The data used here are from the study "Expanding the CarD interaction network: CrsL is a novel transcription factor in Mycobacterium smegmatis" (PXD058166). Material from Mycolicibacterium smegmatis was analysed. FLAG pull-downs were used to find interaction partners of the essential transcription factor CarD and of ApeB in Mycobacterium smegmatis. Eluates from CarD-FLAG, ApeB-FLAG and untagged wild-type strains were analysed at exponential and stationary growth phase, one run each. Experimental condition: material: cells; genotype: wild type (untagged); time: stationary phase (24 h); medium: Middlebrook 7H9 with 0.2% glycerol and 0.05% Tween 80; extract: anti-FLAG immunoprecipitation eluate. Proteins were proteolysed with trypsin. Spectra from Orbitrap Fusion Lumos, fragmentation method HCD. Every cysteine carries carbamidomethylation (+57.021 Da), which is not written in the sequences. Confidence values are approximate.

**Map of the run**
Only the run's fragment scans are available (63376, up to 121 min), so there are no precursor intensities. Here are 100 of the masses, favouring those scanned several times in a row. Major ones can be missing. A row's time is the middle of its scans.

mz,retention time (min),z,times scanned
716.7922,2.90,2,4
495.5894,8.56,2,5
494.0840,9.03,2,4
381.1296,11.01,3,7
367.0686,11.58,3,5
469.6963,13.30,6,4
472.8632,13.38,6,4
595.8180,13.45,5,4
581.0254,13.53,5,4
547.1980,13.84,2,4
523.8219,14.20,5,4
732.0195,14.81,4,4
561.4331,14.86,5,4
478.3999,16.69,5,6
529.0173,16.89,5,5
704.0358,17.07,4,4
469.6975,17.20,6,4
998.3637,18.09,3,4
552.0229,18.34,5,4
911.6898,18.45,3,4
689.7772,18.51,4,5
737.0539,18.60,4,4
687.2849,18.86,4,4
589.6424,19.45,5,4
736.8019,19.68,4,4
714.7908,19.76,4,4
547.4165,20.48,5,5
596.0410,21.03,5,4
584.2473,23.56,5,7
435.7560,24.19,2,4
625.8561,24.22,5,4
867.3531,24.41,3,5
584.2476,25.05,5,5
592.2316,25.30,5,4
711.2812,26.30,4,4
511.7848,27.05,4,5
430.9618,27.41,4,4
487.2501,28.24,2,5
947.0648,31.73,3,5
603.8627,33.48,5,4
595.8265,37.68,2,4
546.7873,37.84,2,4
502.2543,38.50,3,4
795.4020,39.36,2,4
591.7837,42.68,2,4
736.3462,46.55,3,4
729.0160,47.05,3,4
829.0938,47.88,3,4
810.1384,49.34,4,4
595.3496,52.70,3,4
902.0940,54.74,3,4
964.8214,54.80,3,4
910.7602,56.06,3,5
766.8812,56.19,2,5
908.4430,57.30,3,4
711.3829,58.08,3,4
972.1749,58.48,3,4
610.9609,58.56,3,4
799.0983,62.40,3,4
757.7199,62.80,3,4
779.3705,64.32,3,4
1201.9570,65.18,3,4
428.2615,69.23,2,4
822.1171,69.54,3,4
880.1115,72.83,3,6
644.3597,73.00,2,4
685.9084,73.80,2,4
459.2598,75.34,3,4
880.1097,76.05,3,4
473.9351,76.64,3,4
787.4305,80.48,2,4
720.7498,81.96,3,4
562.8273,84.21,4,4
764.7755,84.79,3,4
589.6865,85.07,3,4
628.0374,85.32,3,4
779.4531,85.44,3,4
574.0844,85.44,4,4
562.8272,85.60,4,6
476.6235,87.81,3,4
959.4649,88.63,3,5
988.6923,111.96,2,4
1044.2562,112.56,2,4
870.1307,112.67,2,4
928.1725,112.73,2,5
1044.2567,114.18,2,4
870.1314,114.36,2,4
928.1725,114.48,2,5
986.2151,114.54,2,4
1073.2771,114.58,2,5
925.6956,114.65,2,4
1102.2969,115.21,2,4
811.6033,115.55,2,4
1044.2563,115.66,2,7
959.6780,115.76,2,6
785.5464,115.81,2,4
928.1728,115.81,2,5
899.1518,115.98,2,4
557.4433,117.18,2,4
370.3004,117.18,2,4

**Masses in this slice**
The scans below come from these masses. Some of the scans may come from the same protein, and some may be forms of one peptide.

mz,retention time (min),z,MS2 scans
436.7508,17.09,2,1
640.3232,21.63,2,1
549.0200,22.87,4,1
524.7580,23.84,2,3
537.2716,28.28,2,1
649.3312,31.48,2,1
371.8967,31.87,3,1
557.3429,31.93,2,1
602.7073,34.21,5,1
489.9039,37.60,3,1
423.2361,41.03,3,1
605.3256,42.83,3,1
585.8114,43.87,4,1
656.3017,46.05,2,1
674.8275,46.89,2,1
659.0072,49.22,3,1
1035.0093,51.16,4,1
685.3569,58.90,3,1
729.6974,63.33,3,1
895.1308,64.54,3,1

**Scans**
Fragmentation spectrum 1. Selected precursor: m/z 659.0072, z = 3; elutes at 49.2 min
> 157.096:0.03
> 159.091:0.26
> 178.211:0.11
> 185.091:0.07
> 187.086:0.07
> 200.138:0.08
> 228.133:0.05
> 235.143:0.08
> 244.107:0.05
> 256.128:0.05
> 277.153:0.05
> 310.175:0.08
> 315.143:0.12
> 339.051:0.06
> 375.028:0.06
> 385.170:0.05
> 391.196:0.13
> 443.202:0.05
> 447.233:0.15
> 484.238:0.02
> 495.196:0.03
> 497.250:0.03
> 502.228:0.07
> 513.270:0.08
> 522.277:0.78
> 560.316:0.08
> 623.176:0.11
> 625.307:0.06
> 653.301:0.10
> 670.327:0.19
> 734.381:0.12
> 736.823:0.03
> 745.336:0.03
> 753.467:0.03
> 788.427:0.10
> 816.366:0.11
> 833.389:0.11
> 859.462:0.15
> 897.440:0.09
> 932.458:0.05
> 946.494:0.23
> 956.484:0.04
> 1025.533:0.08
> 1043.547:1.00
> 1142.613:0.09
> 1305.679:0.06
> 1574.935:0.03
Best candidate: AGWQNIYVPSAEVLHYK - 99%
Peak annotations: {"y9": 1043.547, "y9^2": 522.277, "immonium W": 159.091, "y8": 946.494, "b6": 670.327, "y7": 859.462, "y3": 447.233, "int. NIY": 391.196, "b3": 315.143, "b7": 833.389, "b7-NH3": 816.366, "b6-NH3": 653.301, "y6": 788.427, "y10": 1142.613, "y9-H2O": 1025.533, "y2": 310.175, "y4": 560.316, "int. NI-CO": 200.138, "y9-H2O^2": 513.270, "int. PS": 185.091, "y11": 1305.679, "int. NI": 228.133, "b8": 932.458, "int. PSAE": 385.170, "b4": 443.202, "int. IY": 277.153, "int. GW": 244.107, "int. PSA": 256.128, "int. PS-CO": 157.096, "int. PSAEV": 484.238}

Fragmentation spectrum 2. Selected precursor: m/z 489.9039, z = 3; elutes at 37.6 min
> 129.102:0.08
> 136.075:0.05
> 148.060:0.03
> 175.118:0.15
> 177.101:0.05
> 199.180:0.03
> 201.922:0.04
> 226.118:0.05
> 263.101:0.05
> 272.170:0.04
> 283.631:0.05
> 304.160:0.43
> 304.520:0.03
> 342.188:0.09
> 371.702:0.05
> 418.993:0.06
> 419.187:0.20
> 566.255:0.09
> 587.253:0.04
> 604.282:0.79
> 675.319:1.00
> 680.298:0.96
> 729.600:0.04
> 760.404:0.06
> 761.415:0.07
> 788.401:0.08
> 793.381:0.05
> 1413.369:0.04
Best candidate: RNAFDAIGGFDER - 99%
Peak annotations: {"b6": 675.319, "y6": 680.298, "b5": 604.282, "y2": 304.160, "y3": 419.187, "y1": 175.118, "y4": 566.255, "b3": 342.188, "b7": 788.401, "a7": 760.404, "y4^2": 283.631, "int. FD": 263.101, "y7": 793.381, "b5-NH3": 587.253}

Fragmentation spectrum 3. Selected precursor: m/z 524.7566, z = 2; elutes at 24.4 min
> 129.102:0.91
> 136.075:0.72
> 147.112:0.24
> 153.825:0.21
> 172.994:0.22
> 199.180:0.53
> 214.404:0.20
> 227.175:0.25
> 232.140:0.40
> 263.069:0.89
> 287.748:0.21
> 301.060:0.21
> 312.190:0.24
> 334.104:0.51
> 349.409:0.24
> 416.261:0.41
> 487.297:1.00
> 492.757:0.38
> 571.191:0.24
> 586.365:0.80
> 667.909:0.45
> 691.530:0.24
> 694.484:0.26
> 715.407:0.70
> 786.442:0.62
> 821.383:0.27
Best candidate: M(ox)DAEVAALGR - 99%
Peak annotations: {"y5": 487.297, "b2": 263.069, "y6": 586.365, "y7": 715.407, "y8": 786.442, "b3": 334.104, "y4": 416.261, "y2": 232.140, "precursor-CH4SO^2": 492.757}

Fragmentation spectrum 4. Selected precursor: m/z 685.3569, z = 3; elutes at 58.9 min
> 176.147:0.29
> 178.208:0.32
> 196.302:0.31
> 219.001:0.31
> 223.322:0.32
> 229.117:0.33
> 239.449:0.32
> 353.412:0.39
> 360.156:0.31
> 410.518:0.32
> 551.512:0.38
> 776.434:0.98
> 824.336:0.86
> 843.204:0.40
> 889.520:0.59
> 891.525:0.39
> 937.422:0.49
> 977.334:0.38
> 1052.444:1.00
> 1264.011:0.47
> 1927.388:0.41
Best candidate: LHNAVALGLIDIDEFEER - 90%
Peak annotations: {"y8": 1052.444, "b8": 776.434, "y6": 824.336, "b9": 889.520, "y7": 937.422, "int. ID": 229.117}

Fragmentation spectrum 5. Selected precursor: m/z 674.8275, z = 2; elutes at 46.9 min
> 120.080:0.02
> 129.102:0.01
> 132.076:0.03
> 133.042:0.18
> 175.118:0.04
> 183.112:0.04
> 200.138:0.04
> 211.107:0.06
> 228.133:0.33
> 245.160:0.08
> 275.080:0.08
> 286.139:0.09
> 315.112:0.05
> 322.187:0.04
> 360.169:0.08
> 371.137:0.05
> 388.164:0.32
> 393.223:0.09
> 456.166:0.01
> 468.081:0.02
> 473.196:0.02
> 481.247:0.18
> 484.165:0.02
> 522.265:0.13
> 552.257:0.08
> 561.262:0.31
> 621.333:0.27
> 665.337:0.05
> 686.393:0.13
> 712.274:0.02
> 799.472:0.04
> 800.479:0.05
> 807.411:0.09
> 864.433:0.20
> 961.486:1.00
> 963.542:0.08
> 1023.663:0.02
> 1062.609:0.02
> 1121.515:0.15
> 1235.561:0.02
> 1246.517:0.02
Best candidate: INCPGWVEAFR - 99%
Peak annotations: {"y8": 961.486, "b2": 228.133, "b3": 388.164, "y9^2": 561.262, "y5": 621.333, "y7": 864.433, "immonium C(cam)": 133.042, "y8^2": 481.247, "y9": 1121.515, "y4": 522.265, "y6": 807.411, "y3": 393.223, "int. NC": 275.080, "y9-H2O^2": 552.257, "a3": 360.169, "b2-NH3": 211.107, "b3-NH3": 371.137, "int. CPG": 315.112, "y1": 175.118, "y2": 322.187, "a2": 200.138, "y10": 1235.561, "immonium F": 120.080}

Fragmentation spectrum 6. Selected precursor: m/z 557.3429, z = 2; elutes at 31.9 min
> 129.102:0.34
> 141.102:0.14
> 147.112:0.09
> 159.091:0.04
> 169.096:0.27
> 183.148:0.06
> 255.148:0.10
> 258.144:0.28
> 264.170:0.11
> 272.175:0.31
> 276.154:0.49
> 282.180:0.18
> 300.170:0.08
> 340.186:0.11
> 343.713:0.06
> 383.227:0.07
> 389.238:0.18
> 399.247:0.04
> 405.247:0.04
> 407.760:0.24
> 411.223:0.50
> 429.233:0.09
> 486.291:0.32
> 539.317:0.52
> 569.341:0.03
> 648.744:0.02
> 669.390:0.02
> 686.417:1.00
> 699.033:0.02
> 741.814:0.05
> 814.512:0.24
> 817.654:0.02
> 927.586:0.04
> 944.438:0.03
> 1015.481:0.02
Best candidate: WLKPILSTR - 90%
Peak annotations: {"y6": 686.417, "a2": 272.175, "y7^2": 407.760, "y7": 814.512, "b2": 300.170, "y6^2": 343.713, "immonium W": 159.091, "y7-NH3^2": 399.247, "y6-NH3": 669.390}

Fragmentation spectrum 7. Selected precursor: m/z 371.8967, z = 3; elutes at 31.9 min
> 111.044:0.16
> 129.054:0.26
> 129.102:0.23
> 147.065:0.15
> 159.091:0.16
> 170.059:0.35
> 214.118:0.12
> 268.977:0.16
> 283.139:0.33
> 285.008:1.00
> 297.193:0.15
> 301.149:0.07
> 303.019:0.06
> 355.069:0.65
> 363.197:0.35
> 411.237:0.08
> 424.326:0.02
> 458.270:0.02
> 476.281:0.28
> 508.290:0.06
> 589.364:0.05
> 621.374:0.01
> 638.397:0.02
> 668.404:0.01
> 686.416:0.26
Best candidate: WLKPILSTR - 99%
Peak annotations: {"y3": 363.197, "y4": 476.281, "y6": 686.416, "immonium W": 159.091, "b3-NH3": 411.237, "b4-NH3": 508.290, "y5": 589.364, "b5": 638.397, "y4-H2O": 458.270, "y6-H2O": 668.404, "b5-NH3": 621.374}

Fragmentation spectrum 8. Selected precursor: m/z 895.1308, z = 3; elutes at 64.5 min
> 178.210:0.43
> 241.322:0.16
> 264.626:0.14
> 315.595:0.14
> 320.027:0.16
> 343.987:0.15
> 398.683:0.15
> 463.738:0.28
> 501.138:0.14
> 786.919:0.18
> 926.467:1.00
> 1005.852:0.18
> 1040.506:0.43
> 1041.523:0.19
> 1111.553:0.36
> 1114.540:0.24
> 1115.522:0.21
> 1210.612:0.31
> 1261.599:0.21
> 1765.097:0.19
Best candidate: AVAQLTAGEGTDFLVVANPDVQWGPK - 60%
Peak annotations: {"y8": 926.467, "y9": 1040.506, "y10": 1111.553, "y11": 1210.612, "y8^2": 463.738, "b12": 1114.540, "b13": 1261.599, "y20-H2O^2": 1041.523}

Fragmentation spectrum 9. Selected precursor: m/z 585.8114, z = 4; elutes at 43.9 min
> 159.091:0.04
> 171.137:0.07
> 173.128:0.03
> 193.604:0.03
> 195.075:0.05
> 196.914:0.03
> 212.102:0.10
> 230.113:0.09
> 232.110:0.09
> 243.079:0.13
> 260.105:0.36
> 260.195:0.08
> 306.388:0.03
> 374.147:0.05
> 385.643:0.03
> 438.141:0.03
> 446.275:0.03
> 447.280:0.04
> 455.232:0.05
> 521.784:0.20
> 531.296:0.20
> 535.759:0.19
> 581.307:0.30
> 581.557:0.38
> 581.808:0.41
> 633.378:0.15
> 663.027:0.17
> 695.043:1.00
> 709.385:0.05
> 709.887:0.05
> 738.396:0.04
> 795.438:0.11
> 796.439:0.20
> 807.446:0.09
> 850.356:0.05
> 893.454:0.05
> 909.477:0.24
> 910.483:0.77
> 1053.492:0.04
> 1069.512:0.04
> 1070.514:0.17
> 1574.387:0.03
Best candidate: QEPSERPVGWLSGSCLLLRR - 60%
Peak annotations: {"y18^3": 695.043, "precursor-NH3^4 iso1": 581.808, "precursor-NH3^4": 581.557, "precursor-H2O^4": 581.307, "y9^2": 531.296, "a2": 230.113, "y14^2": 807.446, "y12^2 iso1": 709.887, "y12^2": 709.385, "immonium W": 159.091}
Likely interfering peptide: VCNYVSWIK (2+), giving b2 260.105, y2 260.195, b3 374.147, y3 446.275, y6 795.438, y7 909.477, y8 1069.512

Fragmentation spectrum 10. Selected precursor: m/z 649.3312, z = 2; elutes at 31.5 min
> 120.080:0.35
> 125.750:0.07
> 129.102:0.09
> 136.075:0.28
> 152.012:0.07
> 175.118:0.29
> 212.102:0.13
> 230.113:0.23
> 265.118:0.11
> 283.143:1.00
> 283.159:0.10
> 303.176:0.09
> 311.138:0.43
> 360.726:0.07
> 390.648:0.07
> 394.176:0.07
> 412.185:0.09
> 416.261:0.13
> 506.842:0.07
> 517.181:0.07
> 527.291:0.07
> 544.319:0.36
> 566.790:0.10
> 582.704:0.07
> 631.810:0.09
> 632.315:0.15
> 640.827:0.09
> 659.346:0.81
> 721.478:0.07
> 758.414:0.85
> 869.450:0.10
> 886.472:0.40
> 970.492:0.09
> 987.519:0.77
Best candidate: FYTQVDQLQR - 99%
Peak annotations: {"a2": 283.143, "y6": 758.414, "y5": 659.346, "y8": 987.519, "b2": 311.138, "y7": 886.472, "y4": 544.319, "immonium F": 120.080, "y1": 175.118, "immonium Y": 136.075, "int. TQ": 230.113, "y3": 416.261, "int. TQ-H2O": 212.102, "int. YT": 265.118, "y9-H2O^2": 566.790, "y7-NH3": 869.450, "y2": 303.176, "y8-NH3": 970.492, "b3": 412.185, "y4-NH3": 527.291, "b3-H2O": 394.176}

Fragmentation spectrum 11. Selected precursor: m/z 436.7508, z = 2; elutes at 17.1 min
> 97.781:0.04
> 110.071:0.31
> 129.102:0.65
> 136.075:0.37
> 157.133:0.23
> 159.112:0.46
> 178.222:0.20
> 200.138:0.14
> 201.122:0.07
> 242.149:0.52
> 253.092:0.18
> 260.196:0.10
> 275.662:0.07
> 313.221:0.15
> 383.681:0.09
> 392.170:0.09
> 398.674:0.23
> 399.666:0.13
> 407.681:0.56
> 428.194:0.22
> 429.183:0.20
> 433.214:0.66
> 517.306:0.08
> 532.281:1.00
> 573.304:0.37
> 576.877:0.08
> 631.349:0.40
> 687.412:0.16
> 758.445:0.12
Best candidate: AGLVVGNSR - 90%
Peak annotations: {"y5": 532.281, "y4": 433.214, "b3": 242.149, "y6": 631.349}

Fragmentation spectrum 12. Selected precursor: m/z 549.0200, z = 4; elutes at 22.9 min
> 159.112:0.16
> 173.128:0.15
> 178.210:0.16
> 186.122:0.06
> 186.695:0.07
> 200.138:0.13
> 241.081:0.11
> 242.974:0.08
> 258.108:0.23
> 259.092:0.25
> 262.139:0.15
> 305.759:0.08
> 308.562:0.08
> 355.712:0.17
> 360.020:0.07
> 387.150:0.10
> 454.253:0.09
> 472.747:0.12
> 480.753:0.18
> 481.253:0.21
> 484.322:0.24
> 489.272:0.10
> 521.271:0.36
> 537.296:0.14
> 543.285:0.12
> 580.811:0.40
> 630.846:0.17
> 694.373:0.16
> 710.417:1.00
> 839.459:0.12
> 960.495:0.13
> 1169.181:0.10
Best candidate: SVTGEDVDMVSLGGPEAHHKK - 60%
Peak annotations: {"y11^2": 580.811, "y9^2 iso1": 481.253, "y9^2": 480.753, "a2": 159.112, "y10^2": 537.296, "y9": 960.495}

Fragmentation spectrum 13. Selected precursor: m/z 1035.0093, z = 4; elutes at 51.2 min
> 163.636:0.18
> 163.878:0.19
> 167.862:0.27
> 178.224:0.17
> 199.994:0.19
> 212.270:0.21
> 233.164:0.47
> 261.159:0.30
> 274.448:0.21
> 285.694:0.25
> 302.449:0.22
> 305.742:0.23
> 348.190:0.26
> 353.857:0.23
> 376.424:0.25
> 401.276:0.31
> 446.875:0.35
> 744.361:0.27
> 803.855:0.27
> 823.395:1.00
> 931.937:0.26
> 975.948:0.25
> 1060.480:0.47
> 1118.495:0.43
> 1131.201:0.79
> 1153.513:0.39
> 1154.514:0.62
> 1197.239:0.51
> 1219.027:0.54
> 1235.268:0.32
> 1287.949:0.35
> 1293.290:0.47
Best candidate: FLSSLSLATDRPVTVIMADNGSTDGTPEEAEQRYPNVR - 60%
Peak annotations: {"y14^2": 823.395, "y22^2": 1219.027, "y33^3": 1197.239, "a2": 233.164, "y19^2": 1060.480, "y21^2": 1153.513, "b2": 261.159, "y12^2": 744.361, "b3": 348.190}

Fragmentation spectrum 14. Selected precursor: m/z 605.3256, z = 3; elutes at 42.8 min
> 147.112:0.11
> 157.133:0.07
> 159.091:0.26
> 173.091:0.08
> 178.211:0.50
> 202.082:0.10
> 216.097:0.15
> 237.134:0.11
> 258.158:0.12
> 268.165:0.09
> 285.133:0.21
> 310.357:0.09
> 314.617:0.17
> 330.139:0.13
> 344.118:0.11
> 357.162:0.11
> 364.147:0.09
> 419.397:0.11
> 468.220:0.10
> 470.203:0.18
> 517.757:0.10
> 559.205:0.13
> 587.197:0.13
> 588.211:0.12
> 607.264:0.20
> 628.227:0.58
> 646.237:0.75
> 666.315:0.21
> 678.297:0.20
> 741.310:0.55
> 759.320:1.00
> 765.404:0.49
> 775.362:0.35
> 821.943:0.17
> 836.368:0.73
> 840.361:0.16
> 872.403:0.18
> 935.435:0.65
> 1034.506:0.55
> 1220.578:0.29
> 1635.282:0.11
Best candidate: no confident match

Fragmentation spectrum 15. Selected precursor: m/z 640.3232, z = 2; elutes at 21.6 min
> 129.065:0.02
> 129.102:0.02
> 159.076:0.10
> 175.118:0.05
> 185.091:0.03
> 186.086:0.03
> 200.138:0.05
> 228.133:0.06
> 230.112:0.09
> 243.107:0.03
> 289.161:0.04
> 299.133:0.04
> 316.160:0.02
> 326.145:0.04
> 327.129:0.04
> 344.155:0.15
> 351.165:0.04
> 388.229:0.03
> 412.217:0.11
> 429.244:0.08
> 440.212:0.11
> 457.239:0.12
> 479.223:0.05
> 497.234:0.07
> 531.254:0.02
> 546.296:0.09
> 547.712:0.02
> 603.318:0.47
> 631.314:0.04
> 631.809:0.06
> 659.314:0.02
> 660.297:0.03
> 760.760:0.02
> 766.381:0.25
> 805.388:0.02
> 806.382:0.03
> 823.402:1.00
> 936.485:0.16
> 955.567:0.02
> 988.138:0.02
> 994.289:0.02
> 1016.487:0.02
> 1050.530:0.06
Best candidate: TGANLGYGSAVNR - 99%
Peak annotations: {"y8": 823.402, "y6": 603.318, "y7": 766.381, "y9": 936.485, "b4": 344.155, "b5": 457.239, "b5-NH3": 440.212, "b2": 159.076, "b3": 230.112, "y5": 546.296, "a5": 429.244, "b6-NH3": 497.234, "int. NL": 228.133, "precursor-NH3^2": 631.809, "y10": 1050.530, "y1": 175.118, "int. NL-CO": 200.138, "b4-NH3": 327.129, "y2": 289.161, "b4-H2O": 326.145, "precursor-H2O^2": 631.314, "int. GAN": 243.107, "y3": 388.229, "y8-NH3": 806.382, "int. AN": 186.086, "b7-NH3": 660.297, "b7-H2O": 659.314, "y8-H2O": 805.388, "a4": 316.160, "int. GA": 129.065}

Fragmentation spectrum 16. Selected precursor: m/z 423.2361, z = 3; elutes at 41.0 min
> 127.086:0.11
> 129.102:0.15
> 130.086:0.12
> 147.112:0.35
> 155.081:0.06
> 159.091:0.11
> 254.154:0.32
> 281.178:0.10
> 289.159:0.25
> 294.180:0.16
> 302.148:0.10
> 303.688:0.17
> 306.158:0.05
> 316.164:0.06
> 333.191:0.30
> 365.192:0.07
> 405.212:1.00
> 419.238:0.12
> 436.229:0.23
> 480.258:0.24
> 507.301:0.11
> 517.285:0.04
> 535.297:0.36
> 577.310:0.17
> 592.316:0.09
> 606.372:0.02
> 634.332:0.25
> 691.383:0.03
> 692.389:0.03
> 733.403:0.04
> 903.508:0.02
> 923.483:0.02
Best candidate: GGLHAVVGPFWK - 99%
Peak annotations: {"b6": 535.297, "y1": 147.112, "y2": 333.191, "y5": 634.332, "y4^2": 289.159, "y3": 480.258, "b5": 436.229, "y4": 577.310, "y1-H2O": 129.102, "y1-NH3": 130.086, "a6": 507.301, "immonium W": 159.091, "int. GP-CO": 127.086, "int. GPF": 302.148, "b4": 365.192, "int. GP": 155.081, "y2-NH3": 316.164, "y6": 733.403, "b6-H2O": 517.285, "b8": 691.383, "y8": 903.508}

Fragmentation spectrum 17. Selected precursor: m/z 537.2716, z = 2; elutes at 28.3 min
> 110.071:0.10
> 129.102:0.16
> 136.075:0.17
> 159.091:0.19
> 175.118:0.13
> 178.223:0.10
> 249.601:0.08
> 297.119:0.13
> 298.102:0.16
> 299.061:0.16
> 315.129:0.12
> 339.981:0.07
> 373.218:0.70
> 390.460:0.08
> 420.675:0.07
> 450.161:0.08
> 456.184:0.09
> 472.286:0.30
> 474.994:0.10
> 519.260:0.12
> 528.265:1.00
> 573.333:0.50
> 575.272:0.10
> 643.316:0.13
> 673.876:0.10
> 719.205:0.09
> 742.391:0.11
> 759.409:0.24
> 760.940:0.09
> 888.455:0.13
Best candidate: QGEWTVPTR - 99%
Peak annotations: {"precursor-H2O^2": 528.265, "y3": 373.218, "y5": 573.333, "y4": 472.286, "y6": 759.409, "immonium W": 159.091, "b3-NH3": 298.102, "y1": 175.118, "b3-H2O": 297.119, "y7": 888.455, "b3": 315.129, "y6-NH3": 742.391}

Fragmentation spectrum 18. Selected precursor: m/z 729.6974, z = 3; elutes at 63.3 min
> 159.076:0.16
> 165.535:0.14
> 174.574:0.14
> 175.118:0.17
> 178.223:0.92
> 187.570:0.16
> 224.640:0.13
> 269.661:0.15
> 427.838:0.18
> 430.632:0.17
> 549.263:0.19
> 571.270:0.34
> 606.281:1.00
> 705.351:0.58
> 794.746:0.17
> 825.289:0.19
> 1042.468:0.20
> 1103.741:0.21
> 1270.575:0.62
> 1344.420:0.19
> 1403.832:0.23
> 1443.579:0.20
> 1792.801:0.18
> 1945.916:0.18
Best candidate: LPDGASASIDDVEVIVGSATDR - 90%
Peak annotations: {"y6": 606.281, "b13": 1270.575, "y7": 705.351, "b11": 1042.468, "y5": 549.263, "y1": 175.118, "int. AS": 159.076}

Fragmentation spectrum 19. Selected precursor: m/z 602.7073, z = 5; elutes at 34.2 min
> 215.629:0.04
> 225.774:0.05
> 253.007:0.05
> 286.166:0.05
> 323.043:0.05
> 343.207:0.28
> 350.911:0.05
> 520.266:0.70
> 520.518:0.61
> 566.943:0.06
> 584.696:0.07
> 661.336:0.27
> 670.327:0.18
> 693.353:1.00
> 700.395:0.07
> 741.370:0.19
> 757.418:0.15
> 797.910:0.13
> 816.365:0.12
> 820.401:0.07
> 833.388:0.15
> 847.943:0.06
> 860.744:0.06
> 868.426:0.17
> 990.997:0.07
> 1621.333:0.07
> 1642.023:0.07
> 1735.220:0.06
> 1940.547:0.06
Best candidate: AGWQNIYVPSAEVLHYKGHSTGRDPAR - 90%
Peak annotations: {"y19^3": 693.353, "y3": 343.207, "y13^2": 741.370, "b6": 670.327, "b7": 833.388, "y14^2": 797.910, "b7-NH3": 816.365, "y18^2": 990.997}

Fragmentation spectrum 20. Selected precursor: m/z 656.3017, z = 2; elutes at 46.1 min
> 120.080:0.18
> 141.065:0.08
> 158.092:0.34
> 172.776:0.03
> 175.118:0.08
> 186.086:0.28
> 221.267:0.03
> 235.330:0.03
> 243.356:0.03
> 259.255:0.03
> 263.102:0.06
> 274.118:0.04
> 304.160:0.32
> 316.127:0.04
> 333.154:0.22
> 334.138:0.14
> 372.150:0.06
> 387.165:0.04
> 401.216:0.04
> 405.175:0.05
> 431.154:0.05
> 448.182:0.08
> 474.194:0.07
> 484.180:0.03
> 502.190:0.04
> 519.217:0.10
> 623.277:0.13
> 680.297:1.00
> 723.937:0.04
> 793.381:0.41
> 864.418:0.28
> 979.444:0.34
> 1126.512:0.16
Against scan 2, the neutral mass is about 156.10 Da lighter. The peaks in common include that scan's y1, y2, y6 and y7. Moved by the same mass: that scan's b3 to 186.086 (b2 here), b5 to 448.182 (b4 here), b6 to 519.217 (b5 here).
Best candidate: NAFDAIGGFDER - 99%
Peak annotations: {"y6": 680.297, "y7": 793.381, "a2": 158.092, "y9": 979.444, "y2": 304.160, "y8": 864.418, "b2": 186.086, "b3": 333.154, "immonium F": 120.080, "y10": 1126.512, "int. AFD": 334.138, "y5": 623.277, "b5": 519.217, "y1": 175.118, "b4": 448.182, "int. FD": 263.102, "int. AFDA": 405.175, "b4-NH3": 431.154, "b5-NH3": 502.190, "b3-NH3": 316.127}

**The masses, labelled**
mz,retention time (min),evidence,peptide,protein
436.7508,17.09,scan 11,AGLVVGNSR,wbbL1
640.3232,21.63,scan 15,TGANLGYGSAVNR,wbbL1
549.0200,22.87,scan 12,SVTGEDVDMVSLGGPEAHHKK (uncertain),"Propionyl-CoA carboxylase beta chain (A0R0B6), if the peptide is right"
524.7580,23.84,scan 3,M(ox)DAEVAALGR,Short-chain dehydrogenase/reductase SDR (I7FPA9)
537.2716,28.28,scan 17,QGEWTVPTR,DUF1707 domain-containing protein (A0QVI4)
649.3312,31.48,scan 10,FYTQVDQLQR,Multisubunit Na+/H+ antiporter MnhE subunit-like protein (I7F6T8)
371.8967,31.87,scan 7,WLKPILSTR,Short-chain dehydrogenase/reductase SDR (I7FPA9)
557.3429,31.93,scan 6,WLKPILSTR,Short-chain dehydrogenase/reductase SDR (I7FPA9)
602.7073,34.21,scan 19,AGWQNIYVPSAEVLHYKGHSTGRDPAR,wbbL1
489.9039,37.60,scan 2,RNAFDAIGGFDER,wbbL1
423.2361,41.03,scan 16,GGLHAVVGPFWK,wbbL1
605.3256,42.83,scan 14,unassigned,-
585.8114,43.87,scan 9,QEPSERPVGWLSGSCLLLRR (uncertain),"wbbL1, if the peptide is right"
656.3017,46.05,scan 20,NAFDAIGGFDER,wbbL1
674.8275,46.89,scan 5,INCPGWVEAFR,Short-chain dehydrogenase/reductase SDR (I7FPA9)
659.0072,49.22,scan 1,AGWQNIYVPSAEVLHYK,wbbL1
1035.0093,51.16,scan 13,FLSSLSLATDRPVTVIMADNGSTDGTPEEAEQRYPNVR (uncertain),"wbbL1, if the peptide is right"
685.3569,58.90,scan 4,LHNAVALGLIDIDEFEER,DUF1707 domain-containing protein (A0QVI4)
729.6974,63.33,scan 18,LPDGASASIDDVEVIVGSATDR,DUF1707 domain-containing protein (A0QVI4)
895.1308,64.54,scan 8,AVAQLTAGEGTDFLVVANPDVQWGPK (uncertain),"wbbL1, if the peptide is right"

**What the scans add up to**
- Scans 1, 2, 11, 15, 16, 19 and 20: 7 peptides of dTDP-RHA:A-D-GlcNAc-diphosphoryl polyprenol-A-3-L-rhamnosyl transferase wbbL1 (wbbL1, I7F9K4). These scans cover residues 64-76, 144-155, 187-199, 216-242 and 279-287 of its 296 residues. Scans 8, 9 and 13 may belong here too.
- Scans 3, 5, 6 and 7: 3 peptides of Short-chain dehydrogenase/reductase SDR (MSMEI_4090, I7FPA9). These scans cover residues 238-257 and 274-283 of its 295 residues.
- Scans 4, 17 and 18: 3 peptides of DUF1707 domain-containing protein (MSMEG_2585, A0QVI4). These scans cover residues 25-42, 88-96 and 135-156 of its 195 residues.